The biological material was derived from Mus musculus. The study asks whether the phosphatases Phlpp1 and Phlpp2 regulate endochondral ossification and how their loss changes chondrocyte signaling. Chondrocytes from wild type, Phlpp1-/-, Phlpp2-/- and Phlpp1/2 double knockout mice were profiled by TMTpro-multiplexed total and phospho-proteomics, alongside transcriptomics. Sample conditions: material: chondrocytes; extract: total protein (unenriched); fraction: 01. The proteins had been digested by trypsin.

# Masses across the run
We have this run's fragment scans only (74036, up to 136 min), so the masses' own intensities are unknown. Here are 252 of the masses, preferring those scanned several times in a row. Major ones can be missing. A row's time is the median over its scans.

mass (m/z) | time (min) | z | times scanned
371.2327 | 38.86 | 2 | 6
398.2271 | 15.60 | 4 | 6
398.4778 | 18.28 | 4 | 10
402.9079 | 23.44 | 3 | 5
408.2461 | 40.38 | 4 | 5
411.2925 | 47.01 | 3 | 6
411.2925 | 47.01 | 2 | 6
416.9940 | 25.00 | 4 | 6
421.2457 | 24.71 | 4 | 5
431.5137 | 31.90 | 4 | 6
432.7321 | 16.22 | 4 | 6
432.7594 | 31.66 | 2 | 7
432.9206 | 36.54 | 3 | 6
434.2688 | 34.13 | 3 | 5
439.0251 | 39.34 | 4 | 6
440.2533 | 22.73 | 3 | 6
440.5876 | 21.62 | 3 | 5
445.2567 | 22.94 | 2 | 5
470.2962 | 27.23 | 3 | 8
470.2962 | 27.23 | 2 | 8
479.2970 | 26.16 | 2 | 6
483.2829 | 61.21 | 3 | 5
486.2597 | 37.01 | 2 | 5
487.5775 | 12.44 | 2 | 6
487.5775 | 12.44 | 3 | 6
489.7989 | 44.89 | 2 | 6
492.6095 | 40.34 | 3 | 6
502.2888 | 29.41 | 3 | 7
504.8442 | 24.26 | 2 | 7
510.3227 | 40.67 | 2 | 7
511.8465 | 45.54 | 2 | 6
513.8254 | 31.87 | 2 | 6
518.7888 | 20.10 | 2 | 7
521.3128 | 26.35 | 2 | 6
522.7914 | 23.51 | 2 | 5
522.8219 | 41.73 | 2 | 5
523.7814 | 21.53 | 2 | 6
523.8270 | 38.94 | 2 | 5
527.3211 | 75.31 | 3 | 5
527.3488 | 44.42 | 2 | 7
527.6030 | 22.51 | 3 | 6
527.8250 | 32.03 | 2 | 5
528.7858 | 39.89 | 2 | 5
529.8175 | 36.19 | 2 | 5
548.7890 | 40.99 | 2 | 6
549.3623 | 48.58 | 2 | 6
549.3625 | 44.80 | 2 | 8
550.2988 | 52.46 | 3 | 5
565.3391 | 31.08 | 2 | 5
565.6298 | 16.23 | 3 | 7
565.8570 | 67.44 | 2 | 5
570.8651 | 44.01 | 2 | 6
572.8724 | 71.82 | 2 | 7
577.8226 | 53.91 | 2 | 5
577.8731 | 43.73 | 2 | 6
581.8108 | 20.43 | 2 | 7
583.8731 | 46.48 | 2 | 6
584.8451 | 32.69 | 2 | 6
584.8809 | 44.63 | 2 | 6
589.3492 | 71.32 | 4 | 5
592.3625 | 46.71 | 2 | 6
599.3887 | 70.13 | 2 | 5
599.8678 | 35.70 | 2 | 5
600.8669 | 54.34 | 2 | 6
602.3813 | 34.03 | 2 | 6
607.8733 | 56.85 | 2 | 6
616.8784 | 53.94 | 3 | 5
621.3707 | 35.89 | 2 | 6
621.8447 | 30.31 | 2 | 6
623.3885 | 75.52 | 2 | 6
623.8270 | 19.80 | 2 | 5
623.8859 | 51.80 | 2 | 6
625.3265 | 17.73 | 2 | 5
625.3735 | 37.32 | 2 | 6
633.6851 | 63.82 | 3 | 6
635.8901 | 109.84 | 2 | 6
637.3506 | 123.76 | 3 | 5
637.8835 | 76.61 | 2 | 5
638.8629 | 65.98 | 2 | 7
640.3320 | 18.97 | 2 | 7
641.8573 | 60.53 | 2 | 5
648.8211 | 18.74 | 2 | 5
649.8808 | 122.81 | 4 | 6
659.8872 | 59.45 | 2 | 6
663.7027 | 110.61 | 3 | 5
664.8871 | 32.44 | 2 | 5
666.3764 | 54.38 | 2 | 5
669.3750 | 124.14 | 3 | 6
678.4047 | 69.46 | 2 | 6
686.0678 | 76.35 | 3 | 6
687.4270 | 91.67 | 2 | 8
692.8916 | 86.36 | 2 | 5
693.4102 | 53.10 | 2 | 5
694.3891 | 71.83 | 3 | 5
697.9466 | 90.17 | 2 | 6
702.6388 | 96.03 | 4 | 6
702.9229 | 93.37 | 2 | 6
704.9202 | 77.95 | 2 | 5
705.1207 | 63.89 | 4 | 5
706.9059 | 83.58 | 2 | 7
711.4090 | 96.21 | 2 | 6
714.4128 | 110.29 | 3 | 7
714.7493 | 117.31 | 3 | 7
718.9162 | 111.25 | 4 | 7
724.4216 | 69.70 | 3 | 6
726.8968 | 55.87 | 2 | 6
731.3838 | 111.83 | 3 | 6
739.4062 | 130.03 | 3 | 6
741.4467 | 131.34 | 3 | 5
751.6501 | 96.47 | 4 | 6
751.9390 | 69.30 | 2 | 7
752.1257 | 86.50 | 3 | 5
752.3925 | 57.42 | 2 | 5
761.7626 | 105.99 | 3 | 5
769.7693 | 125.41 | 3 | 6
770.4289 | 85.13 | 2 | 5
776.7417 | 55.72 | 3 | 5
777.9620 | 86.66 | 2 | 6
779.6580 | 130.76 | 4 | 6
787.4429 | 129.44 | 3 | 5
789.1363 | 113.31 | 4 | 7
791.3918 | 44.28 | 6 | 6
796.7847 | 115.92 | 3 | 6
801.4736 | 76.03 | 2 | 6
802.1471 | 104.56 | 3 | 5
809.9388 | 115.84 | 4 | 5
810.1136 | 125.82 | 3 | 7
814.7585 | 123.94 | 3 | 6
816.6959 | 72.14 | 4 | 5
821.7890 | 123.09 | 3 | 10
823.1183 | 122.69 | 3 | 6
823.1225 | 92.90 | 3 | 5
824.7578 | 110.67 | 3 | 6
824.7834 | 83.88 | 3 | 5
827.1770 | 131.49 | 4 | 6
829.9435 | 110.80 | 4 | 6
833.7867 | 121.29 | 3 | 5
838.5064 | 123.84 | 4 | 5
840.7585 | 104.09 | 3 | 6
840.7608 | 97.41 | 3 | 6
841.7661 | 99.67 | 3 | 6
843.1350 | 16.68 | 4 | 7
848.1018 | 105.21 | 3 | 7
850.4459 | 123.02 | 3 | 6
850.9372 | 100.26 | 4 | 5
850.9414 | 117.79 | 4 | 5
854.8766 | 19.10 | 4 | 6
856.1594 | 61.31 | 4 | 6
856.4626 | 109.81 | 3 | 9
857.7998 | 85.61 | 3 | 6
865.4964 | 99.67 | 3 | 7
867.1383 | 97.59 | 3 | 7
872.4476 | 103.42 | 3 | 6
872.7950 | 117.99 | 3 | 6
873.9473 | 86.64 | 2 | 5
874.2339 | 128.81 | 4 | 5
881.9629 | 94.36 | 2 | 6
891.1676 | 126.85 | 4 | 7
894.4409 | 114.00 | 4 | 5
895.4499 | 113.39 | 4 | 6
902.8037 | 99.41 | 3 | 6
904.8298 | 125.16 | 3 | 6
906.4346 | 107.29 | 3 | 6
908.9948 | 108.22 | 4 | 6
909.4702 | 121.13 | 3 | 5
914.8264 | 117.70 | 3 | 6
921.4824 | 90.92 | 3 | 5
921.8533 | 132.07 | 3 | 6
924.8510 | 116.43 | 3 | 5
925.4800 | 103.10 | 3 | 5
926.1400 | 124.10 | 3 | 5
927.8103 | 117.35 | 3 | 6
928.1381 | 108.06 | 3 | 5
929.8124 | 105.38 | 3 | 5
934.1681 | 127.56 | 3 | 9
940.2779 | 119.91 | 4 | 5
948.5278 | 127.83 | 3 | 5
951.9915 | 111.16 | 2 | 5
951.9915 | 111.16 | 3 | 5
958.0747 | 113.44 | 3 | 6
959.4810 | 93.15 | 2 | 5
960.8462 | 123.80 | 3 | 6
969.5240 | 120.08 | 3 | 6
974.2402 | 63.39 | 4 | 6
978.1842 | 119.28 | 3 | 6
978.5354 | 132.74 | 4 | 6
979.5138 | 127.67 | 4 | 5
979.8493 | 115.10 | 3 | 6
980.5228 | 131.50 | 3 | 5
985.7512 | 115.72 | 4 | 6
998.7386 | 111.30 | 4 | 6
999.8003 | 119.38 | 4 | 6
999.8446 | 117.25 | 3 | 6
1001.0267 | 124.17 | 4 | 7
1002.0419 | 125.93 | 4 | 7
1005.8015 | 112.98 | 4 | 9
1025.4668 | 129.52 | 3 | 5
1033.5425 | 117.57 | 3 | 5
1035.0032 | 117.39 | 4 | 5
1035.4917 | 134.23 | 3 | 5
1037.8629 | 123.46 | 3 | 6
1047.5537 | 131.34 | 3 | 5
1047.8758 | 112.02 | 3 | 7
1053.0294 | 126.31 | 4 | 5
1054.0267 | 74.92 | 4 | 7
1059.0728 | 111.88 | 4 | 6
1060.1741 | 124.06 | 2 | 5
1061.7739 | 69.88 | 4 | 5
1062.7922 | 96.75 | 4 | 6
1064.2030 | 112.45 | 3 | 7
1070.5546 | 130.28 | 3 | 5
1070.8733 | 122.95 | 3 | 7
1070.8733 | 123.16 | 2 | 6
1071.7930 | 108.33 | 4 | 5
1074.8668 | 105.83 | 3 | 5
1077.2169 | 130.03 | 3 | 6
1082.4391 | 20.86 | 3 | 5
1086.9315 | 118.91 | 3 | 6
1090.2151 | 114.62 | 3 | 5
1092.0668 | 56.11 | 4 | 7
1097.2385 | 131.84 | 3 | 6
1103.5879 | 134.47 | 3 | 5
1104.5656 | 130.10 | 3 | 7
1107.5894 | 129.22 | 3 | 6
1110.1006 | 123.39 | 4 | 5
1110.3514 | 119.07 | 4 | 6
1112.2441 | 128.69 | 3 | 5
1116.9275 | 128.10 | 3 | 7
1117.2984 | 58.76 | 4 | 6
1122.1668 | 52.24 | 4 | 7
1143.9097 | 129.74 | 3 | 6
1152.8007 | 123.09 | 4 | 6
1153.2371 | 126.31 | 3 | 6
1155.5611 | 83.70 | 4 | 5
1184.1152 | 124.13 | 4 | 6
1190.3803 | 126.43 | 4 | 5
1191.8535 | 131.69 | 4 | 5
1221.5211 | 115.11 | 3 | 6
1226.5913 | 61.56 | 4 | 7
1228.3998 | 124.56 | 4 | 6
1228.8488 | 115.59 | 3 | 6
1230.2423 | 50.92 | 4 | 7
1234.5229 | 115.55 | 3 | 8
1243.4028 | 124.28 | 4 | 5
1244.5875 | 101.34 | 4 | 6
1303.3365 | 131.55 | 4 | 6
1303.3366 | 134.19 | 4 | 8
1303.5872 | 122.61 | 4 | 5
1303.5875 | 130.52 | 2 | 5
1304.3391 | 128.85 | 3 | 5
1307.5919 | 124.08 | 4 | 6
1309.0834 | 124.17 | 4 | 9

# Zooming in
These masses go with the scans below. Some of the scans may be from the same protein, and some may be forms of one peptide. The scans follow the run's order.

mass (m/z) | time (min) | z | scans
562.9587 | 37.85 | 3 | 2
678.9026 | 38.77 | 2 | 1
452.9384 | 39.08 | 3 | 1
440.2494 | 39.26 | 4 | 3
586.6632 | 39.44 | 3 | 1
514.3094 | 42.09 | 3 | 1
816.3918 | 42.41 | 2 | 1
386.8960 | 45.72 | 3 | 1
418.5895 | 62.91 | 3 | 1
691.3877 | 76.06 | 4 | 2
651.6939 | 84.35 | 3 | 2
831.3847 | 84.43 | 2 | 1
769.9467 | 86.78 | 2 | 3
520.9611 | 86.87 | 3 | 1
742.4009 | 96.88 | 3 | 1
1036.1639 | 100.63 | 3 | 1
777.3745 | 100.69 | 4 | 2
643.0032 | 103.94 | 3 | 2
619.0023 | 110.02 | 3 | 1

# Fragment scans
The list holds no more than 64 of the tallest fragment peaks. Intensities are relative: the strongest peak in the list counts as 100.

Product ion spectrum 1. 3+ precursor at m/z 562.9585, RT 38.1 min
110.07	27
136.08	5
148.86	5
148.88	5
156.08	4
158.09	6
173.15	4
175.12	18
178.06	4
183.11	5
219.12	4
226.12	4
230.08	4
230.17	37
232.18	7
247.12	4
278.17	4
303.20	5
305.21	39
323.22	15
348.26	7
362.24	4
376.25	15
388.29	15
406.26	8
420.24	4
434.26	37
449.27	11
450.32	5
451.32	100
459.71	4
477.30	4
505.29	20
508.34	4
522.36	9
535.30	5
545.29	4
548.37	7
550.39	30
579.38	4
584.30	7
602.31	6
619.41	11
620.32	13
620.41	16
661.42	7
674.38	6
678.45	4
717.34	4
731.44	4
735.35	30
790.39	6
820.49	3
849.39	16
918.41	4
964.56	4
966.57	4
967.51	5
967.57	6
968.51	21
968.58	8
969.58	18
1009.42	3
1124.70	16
Suggested sequence: [TMTpro]-EEGDNC[Carbamidomethyl]QVK[TMTpro]
Certainty: secure
Source protein: Cation-independent mannose-6-phosphate receptor (Igf2r, Q07113)
What each peak is: 451.32 = y1, 550.39 = y2, 678.45 = y3, 434.26 = b1, 620.32 = b3, 735.35 = b4, 849.39 = b5, 1009.42 = b6, 661.42 = y3-NH3, 545.29 = b2-H2O, 602.31 = b3-H2O, 717.34 = b4-H2O, 406.26 = a1, 535.30 = a2, 305.21 = cleaved tag

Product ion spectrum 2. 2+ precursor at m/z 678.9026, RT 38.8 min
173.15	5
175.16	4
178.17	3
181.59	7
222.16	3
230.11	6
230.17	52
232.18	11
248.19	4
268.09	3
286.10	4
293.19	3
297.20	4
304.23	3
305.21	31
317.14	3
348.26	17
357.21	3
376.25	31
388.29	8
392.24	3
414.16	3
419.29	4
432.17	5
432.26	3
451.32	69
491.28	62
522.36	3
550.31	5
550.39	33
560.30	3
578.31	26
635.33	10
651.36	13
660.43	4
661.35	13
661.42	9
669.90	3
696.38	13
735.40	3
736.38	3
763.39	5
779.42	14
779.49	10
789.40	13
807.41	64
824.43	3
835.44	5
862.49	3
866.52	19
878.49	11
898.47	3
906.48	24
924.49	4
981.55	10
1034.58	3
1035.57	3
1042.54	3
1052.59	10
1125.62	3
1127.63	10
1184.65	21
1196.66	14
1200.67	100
Suggested sequence: [TMTpro]-ADSTQVK[TMTpro]
Certainty: secure
Source protein: Cation-independent mannose-6-phosphate receptor (Igf2r, Q07113)
What each peak is: 451.32 = y1, 550.39 = y2, 779.49 = y4, 866.52 = y5, 981.55 = y6, 376.25 = b1, 491.28 = b2, 578.31 = b3, 807.41 = b5, 906.48 = b6, 660.43 = y3-H2O, 661.42 = y3-NH3, 560.30 = b3-H2O, 661.35 = b4-H2O, 789.40 = b5-H2O, 348.26 = a1, 550.31 = a3, 779.42 = a5, 878.49 = a6, 669.90 = prec-H2O++, 230.11 = internal TQ, 317.14 = internal STQ, 432.17 = internal DSTQ, 305.21 = cleaved tag

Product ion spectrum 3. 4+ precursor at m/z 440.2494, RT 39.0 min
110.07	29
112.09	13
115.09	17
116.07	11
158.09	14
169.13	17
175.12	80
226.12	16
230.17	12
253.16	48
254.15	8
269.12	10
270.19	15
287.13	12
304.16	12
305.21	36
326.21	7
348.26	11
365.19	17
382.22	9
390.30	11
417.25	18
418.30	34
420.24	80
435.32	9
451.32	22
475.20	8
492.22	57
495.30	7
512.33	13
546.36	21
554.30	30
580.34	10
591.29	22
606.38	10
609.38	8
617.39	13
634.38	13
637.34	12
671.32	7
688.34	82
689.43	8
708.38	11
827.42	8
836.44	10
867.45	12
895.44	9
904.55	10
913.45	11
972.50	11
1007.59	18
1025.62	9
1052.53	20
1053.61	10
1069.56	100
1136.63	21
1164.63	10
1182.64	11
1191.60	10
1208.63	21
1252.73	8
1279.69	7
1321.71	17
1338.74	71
Suggested sequence: [TMTpro]-DLRPQRPVGMER
Certainty: secure
Source protein: Cation-independent mannose-6-phosphate receptor (Igf2r, Q07113)
What each peak is: 175.12 = y1, 304.16 = y2, 492.22 = y4, 591.29 = y5, 688.34 = y6, 972.50 = y8, 1069.56 = y9, 1338.74 = y11, 420.24 = b1, 689.43 = b3, 158.09 = y1-NH3, 287.13 = y2-NH3, 475.20 = y4-NH3, 671.32 = y6-NH3, 827.42 = y7-NH3, 1052.53 = y9-NH3, 1208.63 = y10-NH3, 1321.71 = y11-NH3, 1053.61 = b6-NH3, 226.12 = internal PQ, 254.15 = internal PVG, 270.19 = internal LR, 382.22 = internal RPQ, 495.30 = internal LRPQ, 112.09 = immonium R-NH3, 305.21 = cleaved tag

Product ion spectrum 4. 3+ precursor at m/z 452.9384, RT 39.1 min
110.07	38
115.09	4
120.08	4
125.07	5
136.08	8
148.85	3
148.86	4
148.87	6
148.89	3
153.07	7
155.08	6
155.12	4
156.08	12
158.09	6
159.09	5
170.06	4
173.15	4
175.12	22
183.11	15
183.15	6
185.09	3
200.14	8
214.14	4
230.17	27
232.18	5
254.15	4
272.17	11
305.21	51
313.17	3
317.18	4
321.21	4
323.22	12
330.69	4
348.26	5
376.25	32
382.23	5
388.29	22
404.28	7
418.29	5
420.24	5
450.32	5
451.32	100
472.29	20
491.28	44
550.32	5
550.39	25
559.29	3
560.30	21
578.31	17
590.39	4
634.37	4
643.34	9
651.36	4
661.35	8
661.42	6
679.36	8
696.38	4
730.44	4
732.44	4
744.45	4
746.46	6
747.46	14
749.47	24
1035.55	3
The same neutral mass as scan 2, at another charge and at about the same time. The peaks in common include scan 2's b1, b2, b3, y1 and y2.
Suggested sequence: [TMTpro]-ADSTQVK[TMTpro]
Certainty: secure
Source protein: Cation-independent mannose-6-phosphate receptor (Igf2r, Q07113)
What each peak is: 451.32 = y1, 550.39 = y2, 376.25 = b1, 491.28 = b2, 578.31 = b3, 679.36 = b4, 661.42 = y3-NH3, 560.30 = b3-H2O, 661.35 = b4-H2O, 348.26 = a1, 550.32 = a3, 651.36 = a4, 305.21 = cleaved tag

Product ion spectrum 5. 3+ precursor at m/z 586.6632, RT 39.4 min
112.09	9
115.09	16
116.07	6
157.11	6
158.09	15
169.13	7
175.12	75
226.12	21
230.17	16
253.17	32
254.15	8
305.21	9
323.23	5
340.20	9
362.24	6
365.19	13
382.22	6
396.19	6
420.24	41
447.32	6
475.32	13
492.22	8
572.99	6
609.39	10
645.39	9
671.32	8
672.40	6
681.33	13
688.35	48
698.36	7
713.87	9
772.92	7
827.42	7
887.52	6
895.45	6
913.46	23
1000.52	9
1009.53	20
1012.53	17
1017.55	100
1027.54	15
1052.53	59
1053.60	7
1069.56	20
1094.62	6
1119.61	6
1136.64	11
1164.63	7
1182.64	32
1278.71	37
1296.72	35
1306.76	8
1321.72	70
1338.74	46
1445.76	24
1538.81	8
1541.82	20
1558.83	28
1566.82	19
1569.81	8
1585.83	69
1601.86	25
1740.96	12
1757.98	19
The same neutral mass as scan 3, at another charge and at about the same time. The peaks in common include scan 3's b1, y1, y4, y6, y9 and y11.
Suggested sequence: [TMTpro]-DLRPQRPVGMER
Certainty: probable
Source protein: Cation-independent mannose-6-phosphate receptor (Igf2r, Q07113)
What each peak is: 175.12 = y1, 492.22 = y4, 688.35 = y6, 1069.56 = y9, 1338.74 = y11, 420.24 = b1, 157.11 = y1-H2O, 158.09 = y1-NH3, 671.32 = y6-NH3, 827.42 = y7-NH3, 1052.53 = y9-NH3, 1321.72 = y11-NH3, 672.40 = b3-NH3, 1053.60 = b6-NH3, 1306.76 = b9-NH3, 1757.98 = prec, 382.22 = internal RPQ, 112.09 = immonium R-NH3, 305.21 = cleaved tag

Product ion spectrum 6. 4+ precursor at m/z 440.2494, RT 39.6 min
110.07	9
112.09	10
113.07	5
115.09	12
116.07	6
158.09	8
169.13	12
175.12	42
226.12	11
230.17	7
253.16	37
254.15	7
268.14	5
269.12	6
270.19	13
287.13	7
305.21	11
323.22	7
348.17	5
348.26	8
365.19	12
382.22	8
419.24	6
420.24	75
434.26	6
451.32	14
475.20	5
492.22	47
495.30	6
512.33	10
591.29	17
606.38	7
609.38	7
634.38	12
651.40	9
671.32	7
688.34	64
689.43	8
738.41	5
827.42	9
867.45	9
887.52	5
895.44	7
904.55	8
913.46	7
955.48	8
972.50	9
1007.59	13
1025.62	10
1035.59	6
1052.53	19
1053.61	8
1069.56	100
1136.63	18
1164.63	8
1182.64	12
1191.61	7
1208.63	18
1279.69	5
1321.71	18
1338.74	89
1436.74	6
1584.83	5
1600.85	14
Same precursor as scan 3. Recurring here: scan 3's b3, y1, y4, y5, y6, y8, y9 and y11.
Suggested sequence: [TMTpro]-DLRPQRPVGMER
Certainty: secure
Source protein: Cation-independent mannose-6-phosphate receptor (Igf2r, Q07113)
What each peak is: 175.12 = y1, 492.22 = y4, 591.29 = y5, 688.34 = y6, 972.50 = y8, 1069.56 = y9, 1338.74 = y11, 420.24 = b1, 689.43 = b3, 158.09 = y1-NH3, 287.13 = y2-NH3, 475.20 = y4-NH3, 671.32 = y6-NH3, 827.42 = y7-NH3, 955.48 = y8-NH3, 1052.53 = y9-NH3, 1208.63 = y10-NH3, 1321.71 = y11-NH3, 1053.61 = b6-NH3, 226.12 = internal PQ, 254.15 = internal PVG, 270.19 = internal LR, 382.22 = internal RPQ, 495.30 = internal LRPQ, 112.09 = immonium R-NH3, 305.21 = cleaved tag

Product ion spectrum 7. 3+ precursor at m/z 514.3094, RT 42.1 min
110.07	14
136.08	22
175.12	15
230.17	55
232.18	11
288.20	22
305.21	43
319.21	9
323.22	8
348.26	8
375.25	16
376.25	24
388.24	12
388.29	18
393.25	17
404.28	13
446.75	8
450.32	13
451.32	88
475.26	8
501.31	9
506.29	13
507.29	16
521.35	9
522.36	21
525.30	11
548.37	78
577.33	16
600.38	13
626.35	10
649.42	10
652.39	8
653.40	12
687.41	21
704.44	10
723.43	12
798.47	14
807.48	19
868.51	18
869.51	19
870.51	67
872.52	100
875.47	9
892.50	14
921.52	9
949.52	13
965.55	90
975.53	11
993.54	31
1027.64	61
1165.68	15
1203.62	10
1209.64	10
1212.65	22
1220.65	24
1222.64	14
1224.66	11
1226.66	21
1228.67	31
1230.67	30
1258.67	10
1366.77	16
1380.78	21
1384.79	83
Suggested sequence: [TMTpro]-RGVSMGTPK[TMTpro]
Certainty: secure
Source protein: Cation-independent mannose-6-phosphate receptor (Igf2r, Q07113)
What each peak is: 451.32 = y1, 548.37 = y2, 649.42 = y3, 704.44 = b4, 892.50 = b6, 446.75 = b6++, 993.54 = b7, 501.31 = b2-NH3, 600.38 = b3-NH3, 687.41 = b4-NH3, 875.47 = b6-NH3, 975.53 = b7-H2O, 965.55 = a7, 305.21 = cleaved tag

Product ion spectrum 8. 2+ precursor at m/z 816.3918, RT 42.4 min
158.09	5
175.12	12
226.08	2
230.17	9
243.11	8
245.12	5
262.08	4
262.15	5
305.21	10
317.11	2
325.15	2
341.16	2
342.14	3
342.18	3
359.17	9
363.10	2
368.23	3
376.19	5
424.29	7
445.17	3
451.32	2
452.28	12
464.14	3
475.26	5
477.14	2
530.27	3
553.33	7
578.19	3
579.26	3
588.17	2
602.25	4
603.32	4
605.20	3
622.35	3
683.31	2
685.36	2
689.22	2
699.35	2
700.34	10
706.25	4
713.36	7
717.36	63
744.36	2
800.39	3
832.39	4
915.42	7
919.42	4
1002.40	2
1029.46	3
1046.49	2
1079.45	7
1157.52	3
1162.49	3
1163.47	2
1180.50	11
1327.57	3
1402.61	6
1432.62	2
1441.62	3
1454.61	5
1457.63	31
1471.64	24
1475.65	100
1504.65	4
Suggested sequence: [TMTpro]-FTC[Carbamidomethyl]SDNQVNSR
Certainty: secure
Source protein: Cation-independent mannose-6-phosphate receptor (Igf2r, Q07113)
What each peak is: 175.12 = y1, 262.15 = y2, 376.19 = y3, 475.26 = y4, 603.32 = y5, 717.36 = y6, 832.39 = y7, 919.42 = y8, 1079.45 = y9, 1180.50 = y10, 452.28 = b1, 553.33 = b2, 713.36 = b3, 800.39 = b4, 915.42 = b5, 1029.46 = b6, 1157.52 = b7, 158.09 = y1-NH3, 245.12 = y2-NH3, 359.17 = y3-NH3, 699.35 = y6-H2O, 700.34 = y6-NH3, 1162.49 = y10-H2O, 1163.47 = y10-NH3, 424.29 = a1, 685.36 = a3, 243.11 = internal NQ, 262.08 = internal TC[Carbamidomethyl], 317.11 = internal SDN, 342.18 = internal NQV, 363.10 = internal C[Carbamidomethyl]SD, 445.17 = internal SDNQ, 464.14 = internal TC[Carbamidomethyl]SD, 477.14 = internal C[Carbamidomethyl]SDN, 305.21 = cleaved tag

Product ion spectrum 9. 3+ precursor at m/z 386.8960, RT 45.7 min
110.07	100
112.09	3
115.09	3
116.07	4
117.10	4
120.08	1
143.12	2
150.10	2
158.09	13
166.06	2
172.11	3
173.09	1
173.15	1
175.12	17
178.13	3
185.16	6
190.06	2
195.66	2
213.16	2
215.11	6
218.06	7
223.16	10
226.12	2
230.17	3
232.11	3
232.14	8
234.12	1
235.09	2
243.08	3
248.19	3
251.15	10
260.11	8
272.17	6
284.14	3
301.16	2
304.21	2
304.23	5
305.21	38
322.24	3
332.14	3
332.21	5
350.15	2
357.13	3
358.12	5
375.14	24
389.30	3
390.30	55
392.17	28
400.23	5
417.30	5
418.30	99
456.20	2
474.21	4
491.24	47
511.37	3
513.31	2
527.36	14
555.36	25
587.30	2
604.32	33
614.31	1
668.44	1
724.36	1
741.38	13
Suggested sequence: [TMTpro]-IHLVC[Carbamidomethyl]GR
Certainty: secure
Source protein: Cation-independent mannose-6-phosphate receptor (Igf2r, Q07113)
What each peak is: 175.12 = y1, 232.14 = y2, 392.17 = y3, 491.24 = y4, 604.32 = y5, 741.38 = y6, 418.30 = b1, 555.36 = b2, 668.44 = b3, 158.09 = y1-NH3, 215.11 = y2-NH3, 375.14 = y3-NH3, 474.21 = y4-NH3, 587.30 = y5-NH3, 724.36 = y6-NH3, 390.30 = a1, 527.36 = a2, 185.16 = internal LV-CO, 190.06 = internal C[Carbamidomethyl]G-CO, 213.16 = internal LV, 218.06 = internal C[Carbamidomethyl]G, 223.16 = internal HL-CO, 232.11 = internal VC[Carbamidomethyl]-CO, 251.15 = internal HL, 260.11 = internal VC[Carbamidomethyl], 110.07 = immonium H, 112.09 = immonium R-NH3, 305.21 = cleaved tag

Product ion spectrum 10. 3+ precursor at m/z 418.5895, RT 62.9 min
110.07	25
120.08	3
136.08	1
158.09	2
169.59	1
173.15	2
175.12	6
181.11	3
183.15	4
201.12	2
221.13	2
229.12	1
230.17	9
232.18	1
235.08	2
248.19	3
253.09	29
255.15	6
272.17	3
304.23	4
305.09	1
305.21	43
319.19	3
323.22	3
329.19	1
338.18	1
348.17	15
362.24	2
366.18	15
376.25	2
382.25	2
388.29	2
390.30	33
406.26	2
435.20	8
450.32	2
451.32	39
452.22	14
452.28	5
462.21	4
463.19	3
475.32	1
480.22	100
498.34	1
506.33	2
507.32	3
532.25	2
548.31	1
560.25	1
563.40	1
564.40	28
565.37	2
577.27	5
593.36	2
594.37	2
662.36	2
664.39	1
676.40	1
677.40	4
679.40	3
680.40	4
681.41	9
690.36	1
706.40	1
Suggested sequence: HDLNPLIK[TMTpro]
Certainty: secure
Source protein: Cation-independent mannose-6-phosphate receptor (Igf2r, Q07113)
What each peak is: 451.32 = y1, 564.40 = y2, 253.09 = b2, 366.18 = b3, 480.22 = b4, 577.27 = b5, 690.36 = b6, 235.08 = b2-H2O, 348.17 = b3-H2O, 462.21 = b4-H2O, 463.19 = b4-NH3, 560.25 = b5-NH3, 338.18 = a3, 452.22 = a4, 662.36 = a6, 201.12 = internal DL-CO, 229.12 = internal DL, 110.07 = immonium H, 305.21 = cleaved tag

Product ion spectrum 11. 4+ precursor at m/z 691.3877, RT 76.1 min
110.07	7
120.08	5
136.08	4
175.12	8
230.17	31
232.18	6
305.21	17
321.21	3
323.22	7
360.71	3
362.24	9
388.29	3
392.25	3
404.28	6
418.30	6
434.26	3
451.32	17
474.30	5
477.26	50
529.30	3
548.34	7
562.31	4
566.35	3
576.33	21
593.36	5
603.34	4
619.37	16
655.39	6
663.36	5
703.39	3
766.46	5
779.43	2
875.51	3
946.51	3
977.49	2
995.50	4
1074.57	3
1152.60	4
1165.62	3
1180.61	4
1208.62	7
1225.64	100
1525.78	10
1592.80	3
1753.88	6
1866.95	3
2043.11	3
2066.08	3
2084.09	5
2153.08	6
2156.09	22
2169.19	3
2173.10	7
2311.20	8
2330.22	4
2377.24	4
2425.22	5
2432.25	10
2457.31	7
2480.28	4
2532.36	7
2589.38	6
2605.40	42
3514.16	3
Suggested sequence: [TMTpro]-VC[Carbamidomethyl]RPEAGPTNRPMLISLDK[TMTpro]
Certainty: probable
Source protein: Cation-independent mannose-6-phosphate receptor (Igf2r, Q07113)
What each peak is: 451.32 = y1, 566.35 = y2, 766.46 = y4, 2043.11 = y16, 404.28 = b1, 360.71 = b3++, 946.51 = b5, 1074.57 = b7, 2084.09 = b16, 548.34 = y2-H2O, 703.39 = b3-NH3, 1525.78 = b11-NH3, 1753.88 = b13-NH3, 1866.95 = b14-NH3, 2066.08 = b16-H2O, 305.21 = cleaved tag

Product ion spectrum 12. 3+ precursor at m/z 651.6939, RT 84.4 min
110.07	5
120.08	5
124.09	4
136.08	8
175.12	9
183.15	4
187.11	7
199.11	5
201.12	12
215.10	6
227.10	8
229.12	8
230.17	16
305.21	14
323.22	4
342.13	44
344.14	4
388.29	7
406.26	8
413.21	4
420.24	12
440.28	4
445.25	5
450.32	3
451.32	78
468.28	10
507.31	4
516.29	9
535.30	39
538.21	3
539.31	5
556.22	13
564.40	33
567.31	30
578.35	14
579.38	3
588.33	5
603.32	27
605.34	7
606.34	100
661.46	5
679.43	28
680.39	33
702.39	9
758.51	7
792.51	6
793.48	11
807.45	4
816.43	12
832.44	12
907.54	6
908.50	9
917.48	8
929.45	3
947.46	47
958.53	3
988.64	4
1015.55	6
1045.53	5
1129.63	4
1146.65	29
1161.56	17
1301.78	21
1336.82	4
Suggested sequence: [TMTpro]-TEAPEDVDLDLK[TMTpro]
Certainty: secure
Source protein: LIM domain and actin-binding protein 1 (Lima1, Q9ERG0)
What each peak is: 451.32 = y1, 564.40 = y2, 679.43 = y3, 792.51 = y4, 907.54 = y5, 406.26 = b1, 535.30 = b2, 606.34 = b3, 832.44 = b5, 947.46 = b6, 1161.56 = b8, 588.33 = b3-H2O, 929.45 = b6-H2O, 507.31 = a2, 578.35 = a3, 187.11 = internal DV-CO, 199.11 = internal PE-CO, 201.12 = internal DL-CO, 215.10 = internal DV, 227.10 = internal PE, 229.12 = internal DL, 342.13 = internal PED, 344.14 = internal EDV, 556.22 = internal PEDVD, 305.21 = cleaved tag

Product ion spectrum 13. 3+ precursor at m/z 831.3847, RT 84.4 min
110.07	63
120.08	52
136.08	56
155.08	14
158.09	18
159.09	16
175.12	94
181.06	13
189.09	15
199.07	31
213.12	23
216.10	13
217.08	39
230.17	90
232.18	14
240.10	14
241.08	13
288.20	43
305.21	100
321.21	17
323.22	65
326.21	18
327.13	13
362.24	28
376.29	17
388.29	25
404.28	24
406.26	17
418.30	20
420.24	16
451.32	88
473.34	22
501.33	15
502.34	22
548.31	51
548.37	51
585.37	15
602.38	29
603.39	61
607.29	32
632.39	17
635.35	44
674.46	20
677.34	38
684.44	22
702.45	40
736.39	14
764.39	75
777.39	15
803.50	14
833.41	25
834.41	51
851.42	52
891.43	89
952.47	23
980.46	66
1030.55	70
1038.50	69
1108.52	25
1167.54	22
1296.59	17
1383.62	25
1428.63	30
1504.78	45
Suggested sequence: [TMTpro]-GWSESEQSEEFGGGIATMER with an M+1 precursor
Certainty: secure
Source protein: LIM domain and actin-binding protein 1 (Lima1, Q9ERG0)
What each peak is: 175.12 = y1, 607.29 = y5, 777.39 = y7, 834.41 = y8, 891.43 = y9, 1038.50 = y10, 1167.54 = y11, 1296.59 = y12, 1383.62 = y13, 362.24 = b1, 548.31 = b2, 635.35 = b3, 764.39 = b4, 851.42 = b5, 980.46 = b6, 1108.52 = b7, 158.09 = y1-NH3, 833.41 = b5-H2O, 736.39 = a4, 952.47 = a6, 120.08 = immonium F, 159.09 = immonium W, 305.21 = cleaved tag

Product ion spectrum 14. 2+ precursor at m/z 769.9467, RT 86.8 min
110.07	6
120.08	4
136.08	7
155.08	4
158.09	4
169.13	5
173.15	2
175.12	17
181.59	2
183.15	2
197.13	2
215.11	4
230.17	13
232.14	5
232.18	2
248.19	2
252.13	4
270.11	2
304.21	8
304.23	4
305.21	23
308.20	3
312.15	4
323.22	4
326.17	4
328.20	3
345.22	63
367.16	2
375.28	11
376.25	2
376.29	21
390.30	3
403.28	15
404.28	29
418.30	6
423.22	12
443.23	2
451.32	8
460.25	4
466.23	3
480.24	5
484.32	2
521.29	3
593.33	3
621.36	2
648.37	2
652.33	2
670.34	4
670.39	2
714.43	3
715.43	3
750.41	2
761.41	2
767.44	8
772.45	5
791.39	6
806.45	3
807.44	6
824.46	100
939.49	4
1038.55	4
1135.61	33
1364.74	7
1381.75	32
Suggested sequence: [TMTpro]-VPVDGPPIDIGR
Certainty: secure
Source protein: Cation-independent mannose-6-phosphate receptor (Igf2r, Q07113)
What each peak is: 175.12 = y1, 232.14 = y2, 345.22 = y3, 460.25 = y4, 670.39 = y6, 767.44 = y7, 824.46 = y8, 939.49 = y9, 1038.55 = y10, 1135.61 = y11, 404.28 = b1, 715.43 = b4, 772.45 = b5, 158.09 = y1-NH3, 215.11 = y2-NH3, 328.20 = y3-NH3, 443.23 = y4-NH3, 750.41 = y7-NH3, 806.45 = y8-H2O, 807.44 = y8-NH3, 376.29 = a1, 155.08 = internal GP, 169.13 = internal PV-CO, 197.13 = internal PV, 252.13 = internal GPP, 270.11 = internal DGP, 308.20 = internal PPI, 312.15 = internal PVD, 326.17 = internal PID, 367.16 = internal DGPP, 423.22 = internal PPID, 466.23 = internal PVDGP, 593.33 = internal PPIDIG, 305.21 = cleaved tag

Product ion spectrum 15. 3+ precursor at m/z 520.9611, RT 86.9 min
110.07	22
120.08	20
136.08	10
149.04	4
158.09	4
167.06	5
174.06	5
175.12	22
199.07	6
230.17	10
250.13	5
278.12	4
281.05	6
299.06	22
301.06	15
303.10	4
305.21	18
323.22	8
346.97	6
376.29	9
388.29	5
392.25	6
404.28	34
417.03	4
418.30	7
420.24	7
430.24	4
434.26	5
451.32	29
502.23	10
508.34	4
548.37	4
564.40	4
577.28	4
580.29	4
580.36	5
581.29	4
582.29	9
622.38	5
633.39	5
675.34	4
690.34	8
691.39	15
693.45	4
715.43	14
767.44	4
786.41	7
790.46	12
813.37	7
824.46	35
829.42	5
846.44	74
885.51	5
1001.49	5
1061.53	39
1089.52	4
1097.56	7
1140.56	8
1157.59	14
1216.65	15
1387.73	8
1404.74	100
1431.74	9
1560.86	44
Suggested sequence: [TMTpro]-VPVDGPPIDIGR with a sodium ion in place of a proton (+21.982 Da); the site is not settled
Certainty: uncertain
Source protein: Cation-independent mannose-6-phosphate receptor (Igf2r, Q07113), if the peptide is right
What each peak is: 175.12 = y1, 846.44 = y8, 1157.59 = y11, 404.28 = b1, 715.43 = b4, 1216.65 = b9, 158.09 = y1-NH3, 675.34 = y6-NH3, 829.42 = y8-NH3, 1140.56 = y11-NH3, 376.29 = a1, 1560.86 = prec, 305.21 = cleaved tag

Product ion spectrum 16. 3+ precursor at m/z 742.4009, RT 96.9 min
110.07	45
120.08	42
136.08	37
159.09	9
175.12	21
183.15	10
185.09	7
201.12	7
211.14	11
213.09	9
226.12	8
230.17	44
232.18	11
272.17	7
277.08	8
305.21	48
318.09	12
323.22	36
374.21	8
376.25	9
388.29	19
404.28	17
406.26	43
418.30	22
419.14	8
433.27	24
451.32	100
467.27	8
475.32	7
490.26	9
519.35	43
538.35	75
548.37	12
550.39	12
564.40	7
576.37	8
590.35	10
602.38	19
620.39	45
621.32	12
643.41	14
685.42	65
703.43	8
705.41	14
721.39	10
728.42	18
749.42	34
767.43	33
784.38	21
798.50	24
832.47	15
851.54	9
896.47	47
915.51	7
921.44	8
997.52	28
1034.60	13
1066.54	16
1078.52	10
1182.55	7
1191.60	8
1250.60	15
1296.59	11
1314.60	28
Suggested sequence: [TMTpro]-TITM[Oxidation]ETSDDLLFSK[TMTpro]
Certainty: secure
Source protein: DnaJ heat shock protein family (Hsp40) member C13 (Dnajc13, D4AFX7)
What each peak is: 451.32 = y1, 538.35 = y2, 685.42 = y3, 798.50 = y4, 406.26 = b1, 519.35 = b2, 620.39 = b3, 767.43 = b4, 896.47 = b5, 997.52 = b6, 1314.60 = b9, 602.38 = b3-H2O, 703.43 = b4-CH4SO, 749.42 = b4-H2O, 832.47 = b5-CH4SO, 1066.54 = b7-H2O, 1250.60 = b9-CH4SO, 1296.59 = b9-H2O, 277.08 = internal M[Oxidation]E, 318.09 = internal SDD, 419.14 = internal TSDD, 120.08 = immonium F, 305.21 = cleaved tag

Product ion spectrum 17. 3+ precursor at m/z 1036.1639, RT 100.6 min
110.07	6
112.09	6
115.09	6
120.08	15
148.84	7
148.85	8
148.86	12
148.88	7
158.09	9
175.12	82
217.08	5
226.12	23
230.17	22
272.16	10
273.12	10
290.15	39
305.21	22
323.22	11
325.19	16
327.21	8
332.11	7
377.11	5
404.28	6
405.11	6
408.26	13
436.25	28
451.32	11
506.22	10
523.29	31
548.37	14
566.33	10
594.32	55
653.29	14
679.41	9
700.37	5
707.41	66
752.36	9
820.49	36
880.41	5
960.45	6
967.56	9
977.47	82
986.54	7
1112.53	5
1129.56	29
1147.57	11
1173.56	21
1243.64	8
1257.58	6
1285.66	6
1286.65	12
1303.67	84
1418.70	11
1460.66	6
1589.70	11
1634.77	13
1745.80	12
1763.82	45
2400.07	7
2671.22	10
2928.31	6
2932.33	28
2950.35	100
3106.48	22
Suggested sequence: [TMTpro]-MSAIIFTC[Carbamidomethyl]DESEDIGRPQVFSEDR
Certainty: secure
Source protein: Cation-independent mannose-6-phosphate receptor (Igf2r, Q07113)
What each peak is: 175.12 = y1, 290.15 = y2, 506.22 = y4, 653.29 = y5, 752.36 = y6, 880.41 = y7, 977.47 = y8, 1303.67 = y11, 1418.70 = y12, 1634.77 = y14, 1763.82 = y15, 2400.07 = y20, 2671.22 = y23, 436.25 = b1, 523.29 = b2, 594.32 = b3, 707.41 = b4, 820.49 = b5, 967.56 = b6, 158.09 = y1-NH3, 273.12 = y2-NH3, 1173.56 = y10-NH3, 1285.66 = y11-H2O, 1286.65 = y11-NH3, 1745.80 = y15-H2O, 408.26 = a1, 566.33 = a3, 679.41 = a4, 3106.48 = prec, 217.08 = internal ES, 226.12 = internal PQ, 272.16 = internal SAI, 325.19 = internal PQV, 327.21 = internal IGR, 332.11 = internal DES, 377.11 = internal TC[Carbamidomethyl]D, 405.11 = internal C[Carbamidomethyl]DE, 112.09 = immonium R-NH3, 120.08 = immonium F, 305.21 = cleaved tag

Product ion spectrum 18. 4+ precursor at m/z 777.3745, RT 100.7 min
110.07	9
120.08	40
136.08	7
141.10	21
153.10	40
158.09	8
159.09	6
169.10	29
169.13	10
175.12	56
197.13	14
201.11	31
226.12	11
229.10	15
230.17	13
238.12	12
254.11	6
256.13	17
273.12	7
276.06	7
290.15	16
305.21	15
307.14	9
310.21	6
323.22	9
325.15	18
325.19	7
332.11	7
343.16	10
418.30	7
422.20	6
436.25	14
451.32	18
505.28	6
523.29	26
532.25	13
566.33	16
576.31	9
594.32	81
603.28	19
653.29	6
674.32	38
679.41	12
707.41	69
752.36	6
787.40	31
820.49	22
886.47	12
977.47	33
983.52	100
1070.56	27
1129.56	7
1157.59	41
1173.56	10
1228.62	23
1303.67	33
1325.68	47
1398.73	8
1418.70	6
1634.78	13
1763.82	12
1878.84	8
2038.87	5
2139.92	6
Same neutral mass as scan 17, in a different charge state and at about the same time. Recurring here: that scan's y2, y5, y6, y8, y11, y12, y14 and y15.
Suggested sequence: [TMTpro]-MSAIIFTC[Carbamidomethyl]DESEDIGRPQVFSEDR
Certainty: secure
Source protein: Cation-independent mannose-6-phosphate receptor (Igf2r, Q07113)
What each peak is: 175.12 = y1, 290.15 = y2, 653.29 = y5, 752.36 = y6, 977.47 = y8, 1303.67 = y11, 1418.70 = y12, 1634.78 = y14, 1763.82 = y15, 1878.84 = y16, 2038.87 = y17, 2139.92 = y18, 436.25 = b1, 523.29 = b2, 594.32 = b3, 707.41 = b4, 820.49 = b5, 158.09 = y1-NH3, 273.12 = y2-NH3, 1173.56 = y10-NH3, 505.28 = b2-H2O, 576.31 = b3-H2O, 566.33 = a3, 679.41 = a4, 226.12 = internal PQ, 276.06 = internal C[Carbamidomethyl]D, 325.19 = internal PQV, 332.11 = internal DES, 120.08 = immonium F, 305.21 = cleaved tag

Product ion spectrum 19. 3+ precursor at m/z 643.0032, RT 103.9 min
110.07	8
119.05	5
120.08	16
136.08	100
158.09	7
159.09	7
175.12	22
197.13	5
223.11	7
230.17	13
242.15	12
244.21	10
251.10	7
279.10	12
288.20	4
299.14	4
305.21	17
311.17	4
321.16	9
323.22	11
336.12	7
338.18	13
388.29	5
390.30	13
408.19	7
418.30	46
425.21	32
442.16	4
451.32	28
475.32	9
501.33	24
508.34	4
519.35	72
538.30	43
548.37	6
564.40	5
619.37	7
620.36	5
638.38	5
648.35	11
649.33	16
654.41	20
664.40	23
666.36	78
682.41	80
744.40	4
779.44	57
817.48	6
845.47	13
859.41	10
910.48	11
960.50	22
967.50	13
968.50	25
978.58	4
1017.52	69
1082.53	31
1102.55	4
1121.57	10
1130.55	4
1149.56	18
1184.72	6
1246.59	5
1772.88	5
Suggested sequence: [TMTpro]-LTYYDGMIQLSYR
Certainty: secure
Source protein: Cation-independent mannose-6-phosphate receptor (Igf2r, Q07113)
What each peak is: 175.12 = y1, 338.18 = y2, 425.21 = y3, 538.30 = y4, 666.36 = y5, 779.44 = y6, 910.48 = y7, 967.50 = y8, 1082.53 = y9, 418.30 = b1, 519.35 = b2, 682.41 = b3, 845.47 = b4, 960.50 = b5, 1017.52 = b6, 158.09 = y1-NH3, 321.16 = y2-NH3, 408.19 = y3-NH3, 648.35 = y5-H2O, 649.33 = y5-NH3, 501.33 = b2-H2O, 664.40 = b3-H2O, 1130.55 = b7-H2O, 390.30 = a1, 654.41 = a3, 817.48 = a4, 223.11 = internal SY-CO, 242.15 = internal IQ, 251.10 = internal SY, 279.10 = internal YD, 336.12 = internal YDG, 442.16 = internal YYD, 136.08 = immonium Y, 305.21 = cleaved tag

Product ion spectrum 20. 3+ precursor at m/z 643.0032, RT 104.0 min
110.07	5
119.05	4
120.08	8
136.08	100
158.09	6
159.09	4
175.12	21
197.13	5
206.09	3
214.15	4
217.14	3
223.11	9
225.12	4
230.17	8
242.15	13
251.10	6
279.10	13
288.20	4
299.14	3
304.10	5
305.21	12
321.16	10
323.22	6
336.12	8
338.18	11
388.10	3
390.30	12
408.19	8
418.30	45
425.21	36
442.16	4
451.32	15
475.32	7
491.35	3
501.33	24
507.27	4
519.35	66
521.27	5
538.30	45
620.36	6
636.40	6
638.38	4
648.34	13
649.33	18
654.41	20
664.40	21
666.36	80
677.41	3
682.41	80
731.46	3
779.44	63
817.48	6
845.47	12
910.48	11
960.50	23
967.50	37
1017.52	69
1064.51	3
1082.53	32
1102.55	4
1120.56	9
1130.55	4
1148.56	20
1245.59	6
Same precursor as scan 19 and at about the same time. The peaks in common include scan 19's y2, y3, y4, y5, y6, y7, y8 and y9.
Suggested sequence: [TMTpro]-LTYYDGMIQLSYR
Certainty: secure
Source protein: Cation-independent mannose-6-phosphate receptor (Igf2r, Q07113)
What each peak is: 175.12 = y1, 338.18 = y2, 425.21 = y3, 538.30 = y4, 666.36 = y5, 779.44 = y6, 910.48 = y7, 967.50 = y8, 1082.53 = y9, 1245.59 = y10, 418.30 = b1, 519.35 = b2, 682.41 = b3, 845.47 = b4, 960.50 = b5, 1017.52 = b6, 1148.56 = b7, 158.09 = y1-NH3, 321.16 = y2-NH3, 408.19 = y3-NH3, 521.27 = y4-NH3, 648.34 = y5-H2O, 649.33 = y5-NH3, 1064.51 = y9-H2O, 501.33 = b2-H2O, 664.40 = b3-H2O, 1130.55 = b7-H2O, 390.30 = a1, 491.35 = a2, 654.41 = a3, 817.48 = a4, 1120.56 = a7, 214.15 = internal IQ-CO, 223.11 = internal SY-CO, 242.15 = internal IQ, 251.10 = internal SY, 279.10 = internal YD, 304.10 = internal DGM, 336.12 = internal YDG, 442.16 = internal YYD, 136.08 = immonium Y, 305.21 = cleaved tag

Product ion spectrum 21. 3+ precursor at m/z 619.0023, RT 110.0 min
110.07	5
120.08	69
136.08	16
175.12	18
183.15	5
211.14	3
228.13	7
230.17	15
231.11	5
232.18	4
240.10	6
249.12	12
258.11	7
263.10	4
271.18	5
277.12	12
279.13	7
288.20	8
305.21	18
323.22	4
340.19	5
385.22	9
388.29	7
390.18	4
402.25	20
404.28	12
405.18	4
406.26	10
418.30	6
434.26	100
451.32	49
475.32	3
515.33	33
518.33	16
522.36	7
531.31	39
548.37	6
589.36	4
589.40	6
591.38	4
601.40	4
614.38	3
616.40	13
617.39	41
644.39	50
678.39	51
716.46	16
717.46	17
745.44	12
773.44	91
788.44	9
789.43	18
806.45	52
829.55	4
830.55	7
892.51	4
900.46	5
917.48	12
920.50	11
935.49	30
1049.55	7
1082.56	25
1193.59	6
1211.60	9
Suggested sequence: [TMTpro]-EPLEFEQYLNLR
Certainty: secure
Source protein: DnaJ heat shock protein family (Hsp40) member C13 (Dnajc13, D4AFX7)
What each peak is: 175.12 = y1, 288.20 = y2, 402.25 = y3, 515.33 = y4, 678.39 = y5, 806.45 = y6, 935.49 = y7, 1082.56 = y8, 1211.60 = y9, 434.26 = b1, 531.31 = b2, 644.39 = b3, 773.44 = b4, 920.50 = b5, 1049.55 = b6, 271.18 = y2-NH3, 385.22 = y3-NH3, 789.43 = y6-NH3, 917.48 = y7-H2O, 1193.59 = y9-H2O, 406.26 = a1, 616.40 = a3, 745.44 = a4, 892.51 = a5, 183.15 = internal PL-CO, 211.14 = internal PL, 228.13 = internal LN, 240.10 = internal EQ-H2O, 249.12 = internal EF-CO, 258.11 = internal EQ, 277.12 = internal EF, 340.19 = internal PLE, 405.18 = internal FEQ, 120.08 = immonium F, 136.08 = immonium Y, 305.21 = cleaved tag

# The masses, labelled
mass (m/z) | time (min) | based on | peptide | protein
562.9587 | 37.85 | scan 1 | [TMTpro]-EEGDNC[Carbamidomethyl]QVK[TMTpro] | Igf2r
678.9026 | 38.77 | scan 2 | [TMTpro]-ADSTQVK[TMTpro] | Igf2r
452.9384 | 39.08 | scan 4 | [TMTpro]-ADSTQVK[TMTpro] | Igf2r
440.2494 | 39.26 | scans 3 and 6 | [TMTpro]-DLRPQRPVGMER | Igf2r
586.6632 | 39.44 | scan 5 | [TMTpro]-DLRPQRPVGMER | Igf2r
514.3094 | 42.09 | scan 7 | [TMTpro]-RGVSMGTPK[TMTpro] | Igf2r
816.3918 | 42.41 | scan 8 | [TMTpro]-FTC[Carbamidomethyl]SDNQVNSR | Igf2r
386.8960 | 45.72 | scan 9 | [TMTpro]-IHLVC[Carbamidomethyl]GR | Igf2r
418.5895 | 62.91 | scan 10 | HDLNPLIK[TMTpro] | Igf2r
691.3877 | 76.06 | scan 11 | [TMTpro]-VC[Carbamidomethyl]RPEAGPTNRPMLISLDK[TMTpro] | Igf2r
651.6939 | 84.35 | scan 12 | [TMTpro]-TEAPEDVDLDLK[TMTpro] | Lima1
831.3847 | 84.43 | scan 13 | [TMTpro]-GWSESEQSEEFGGGIATMER with an M+1 precursor | Lima1
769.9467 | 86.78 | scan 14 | [TMTpro]-VPVDGPPIDIGR | Igf2r
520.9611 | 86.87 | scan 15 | [TMTpro]-VPVDGPPIDIGR, carrying a sodium ion in place of a proton (+21.982 Da) at an undetermined site (only a guess) | Igf2r, if the peptide is right
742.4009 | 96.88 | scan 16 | [TMTpro]-TITM[Oxidation]ETSDDLLFSK[TMTpro] | Dnajc13
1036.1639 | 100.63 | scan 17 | [TMTpro]-MSAIIFTC[Carbamidomethyl]DESEDIGRPQVFSEDR | Igf2r
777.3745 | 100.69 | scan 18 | [TMTpro]-MSAIIFTC[Carbamidomethyl]DESEDIGRPQVFSEDR | Igf2r
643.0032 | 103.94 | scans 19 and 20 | [TMTpro]-LTYYDGMIQLSYR | Igf2r
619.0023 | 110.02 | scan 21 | [TMTpro]-EPLEFEQYLNLR | Dnajc13

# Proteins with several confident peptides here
- Scans 1, 2, 3, 4, 5, 6, 7, 8, 9, 10, 11, 14, 17, 18, 19 and 20: 11 peptides of Cation-independent mannose-6-phosphate receptor (Igf2r, Q07113). These scans cover residues 179-186, 382-388, 691-703, 882-888, 992-1003, 1215-1223, 1467-1477, 1606-1624, 1708-1719, 1761-1769 and 1943-1966 of its 2483 residues. Scan 15 may belong here too.
- Scans 12 and 13: 2 peptides of LIM domain and actin-binding protein 1 (Lima1, Q9ERG0). These scans cover residues 563-574 and 613-632 of its 753 residues.
- Scans 16 and 21: 2 peptides of DnaJ heat shock protein family (Hsp40) member C13 (Dnajc13, D4AFX7). These scans cover residues 211-222 and 1406-1419 of its 2248 residues.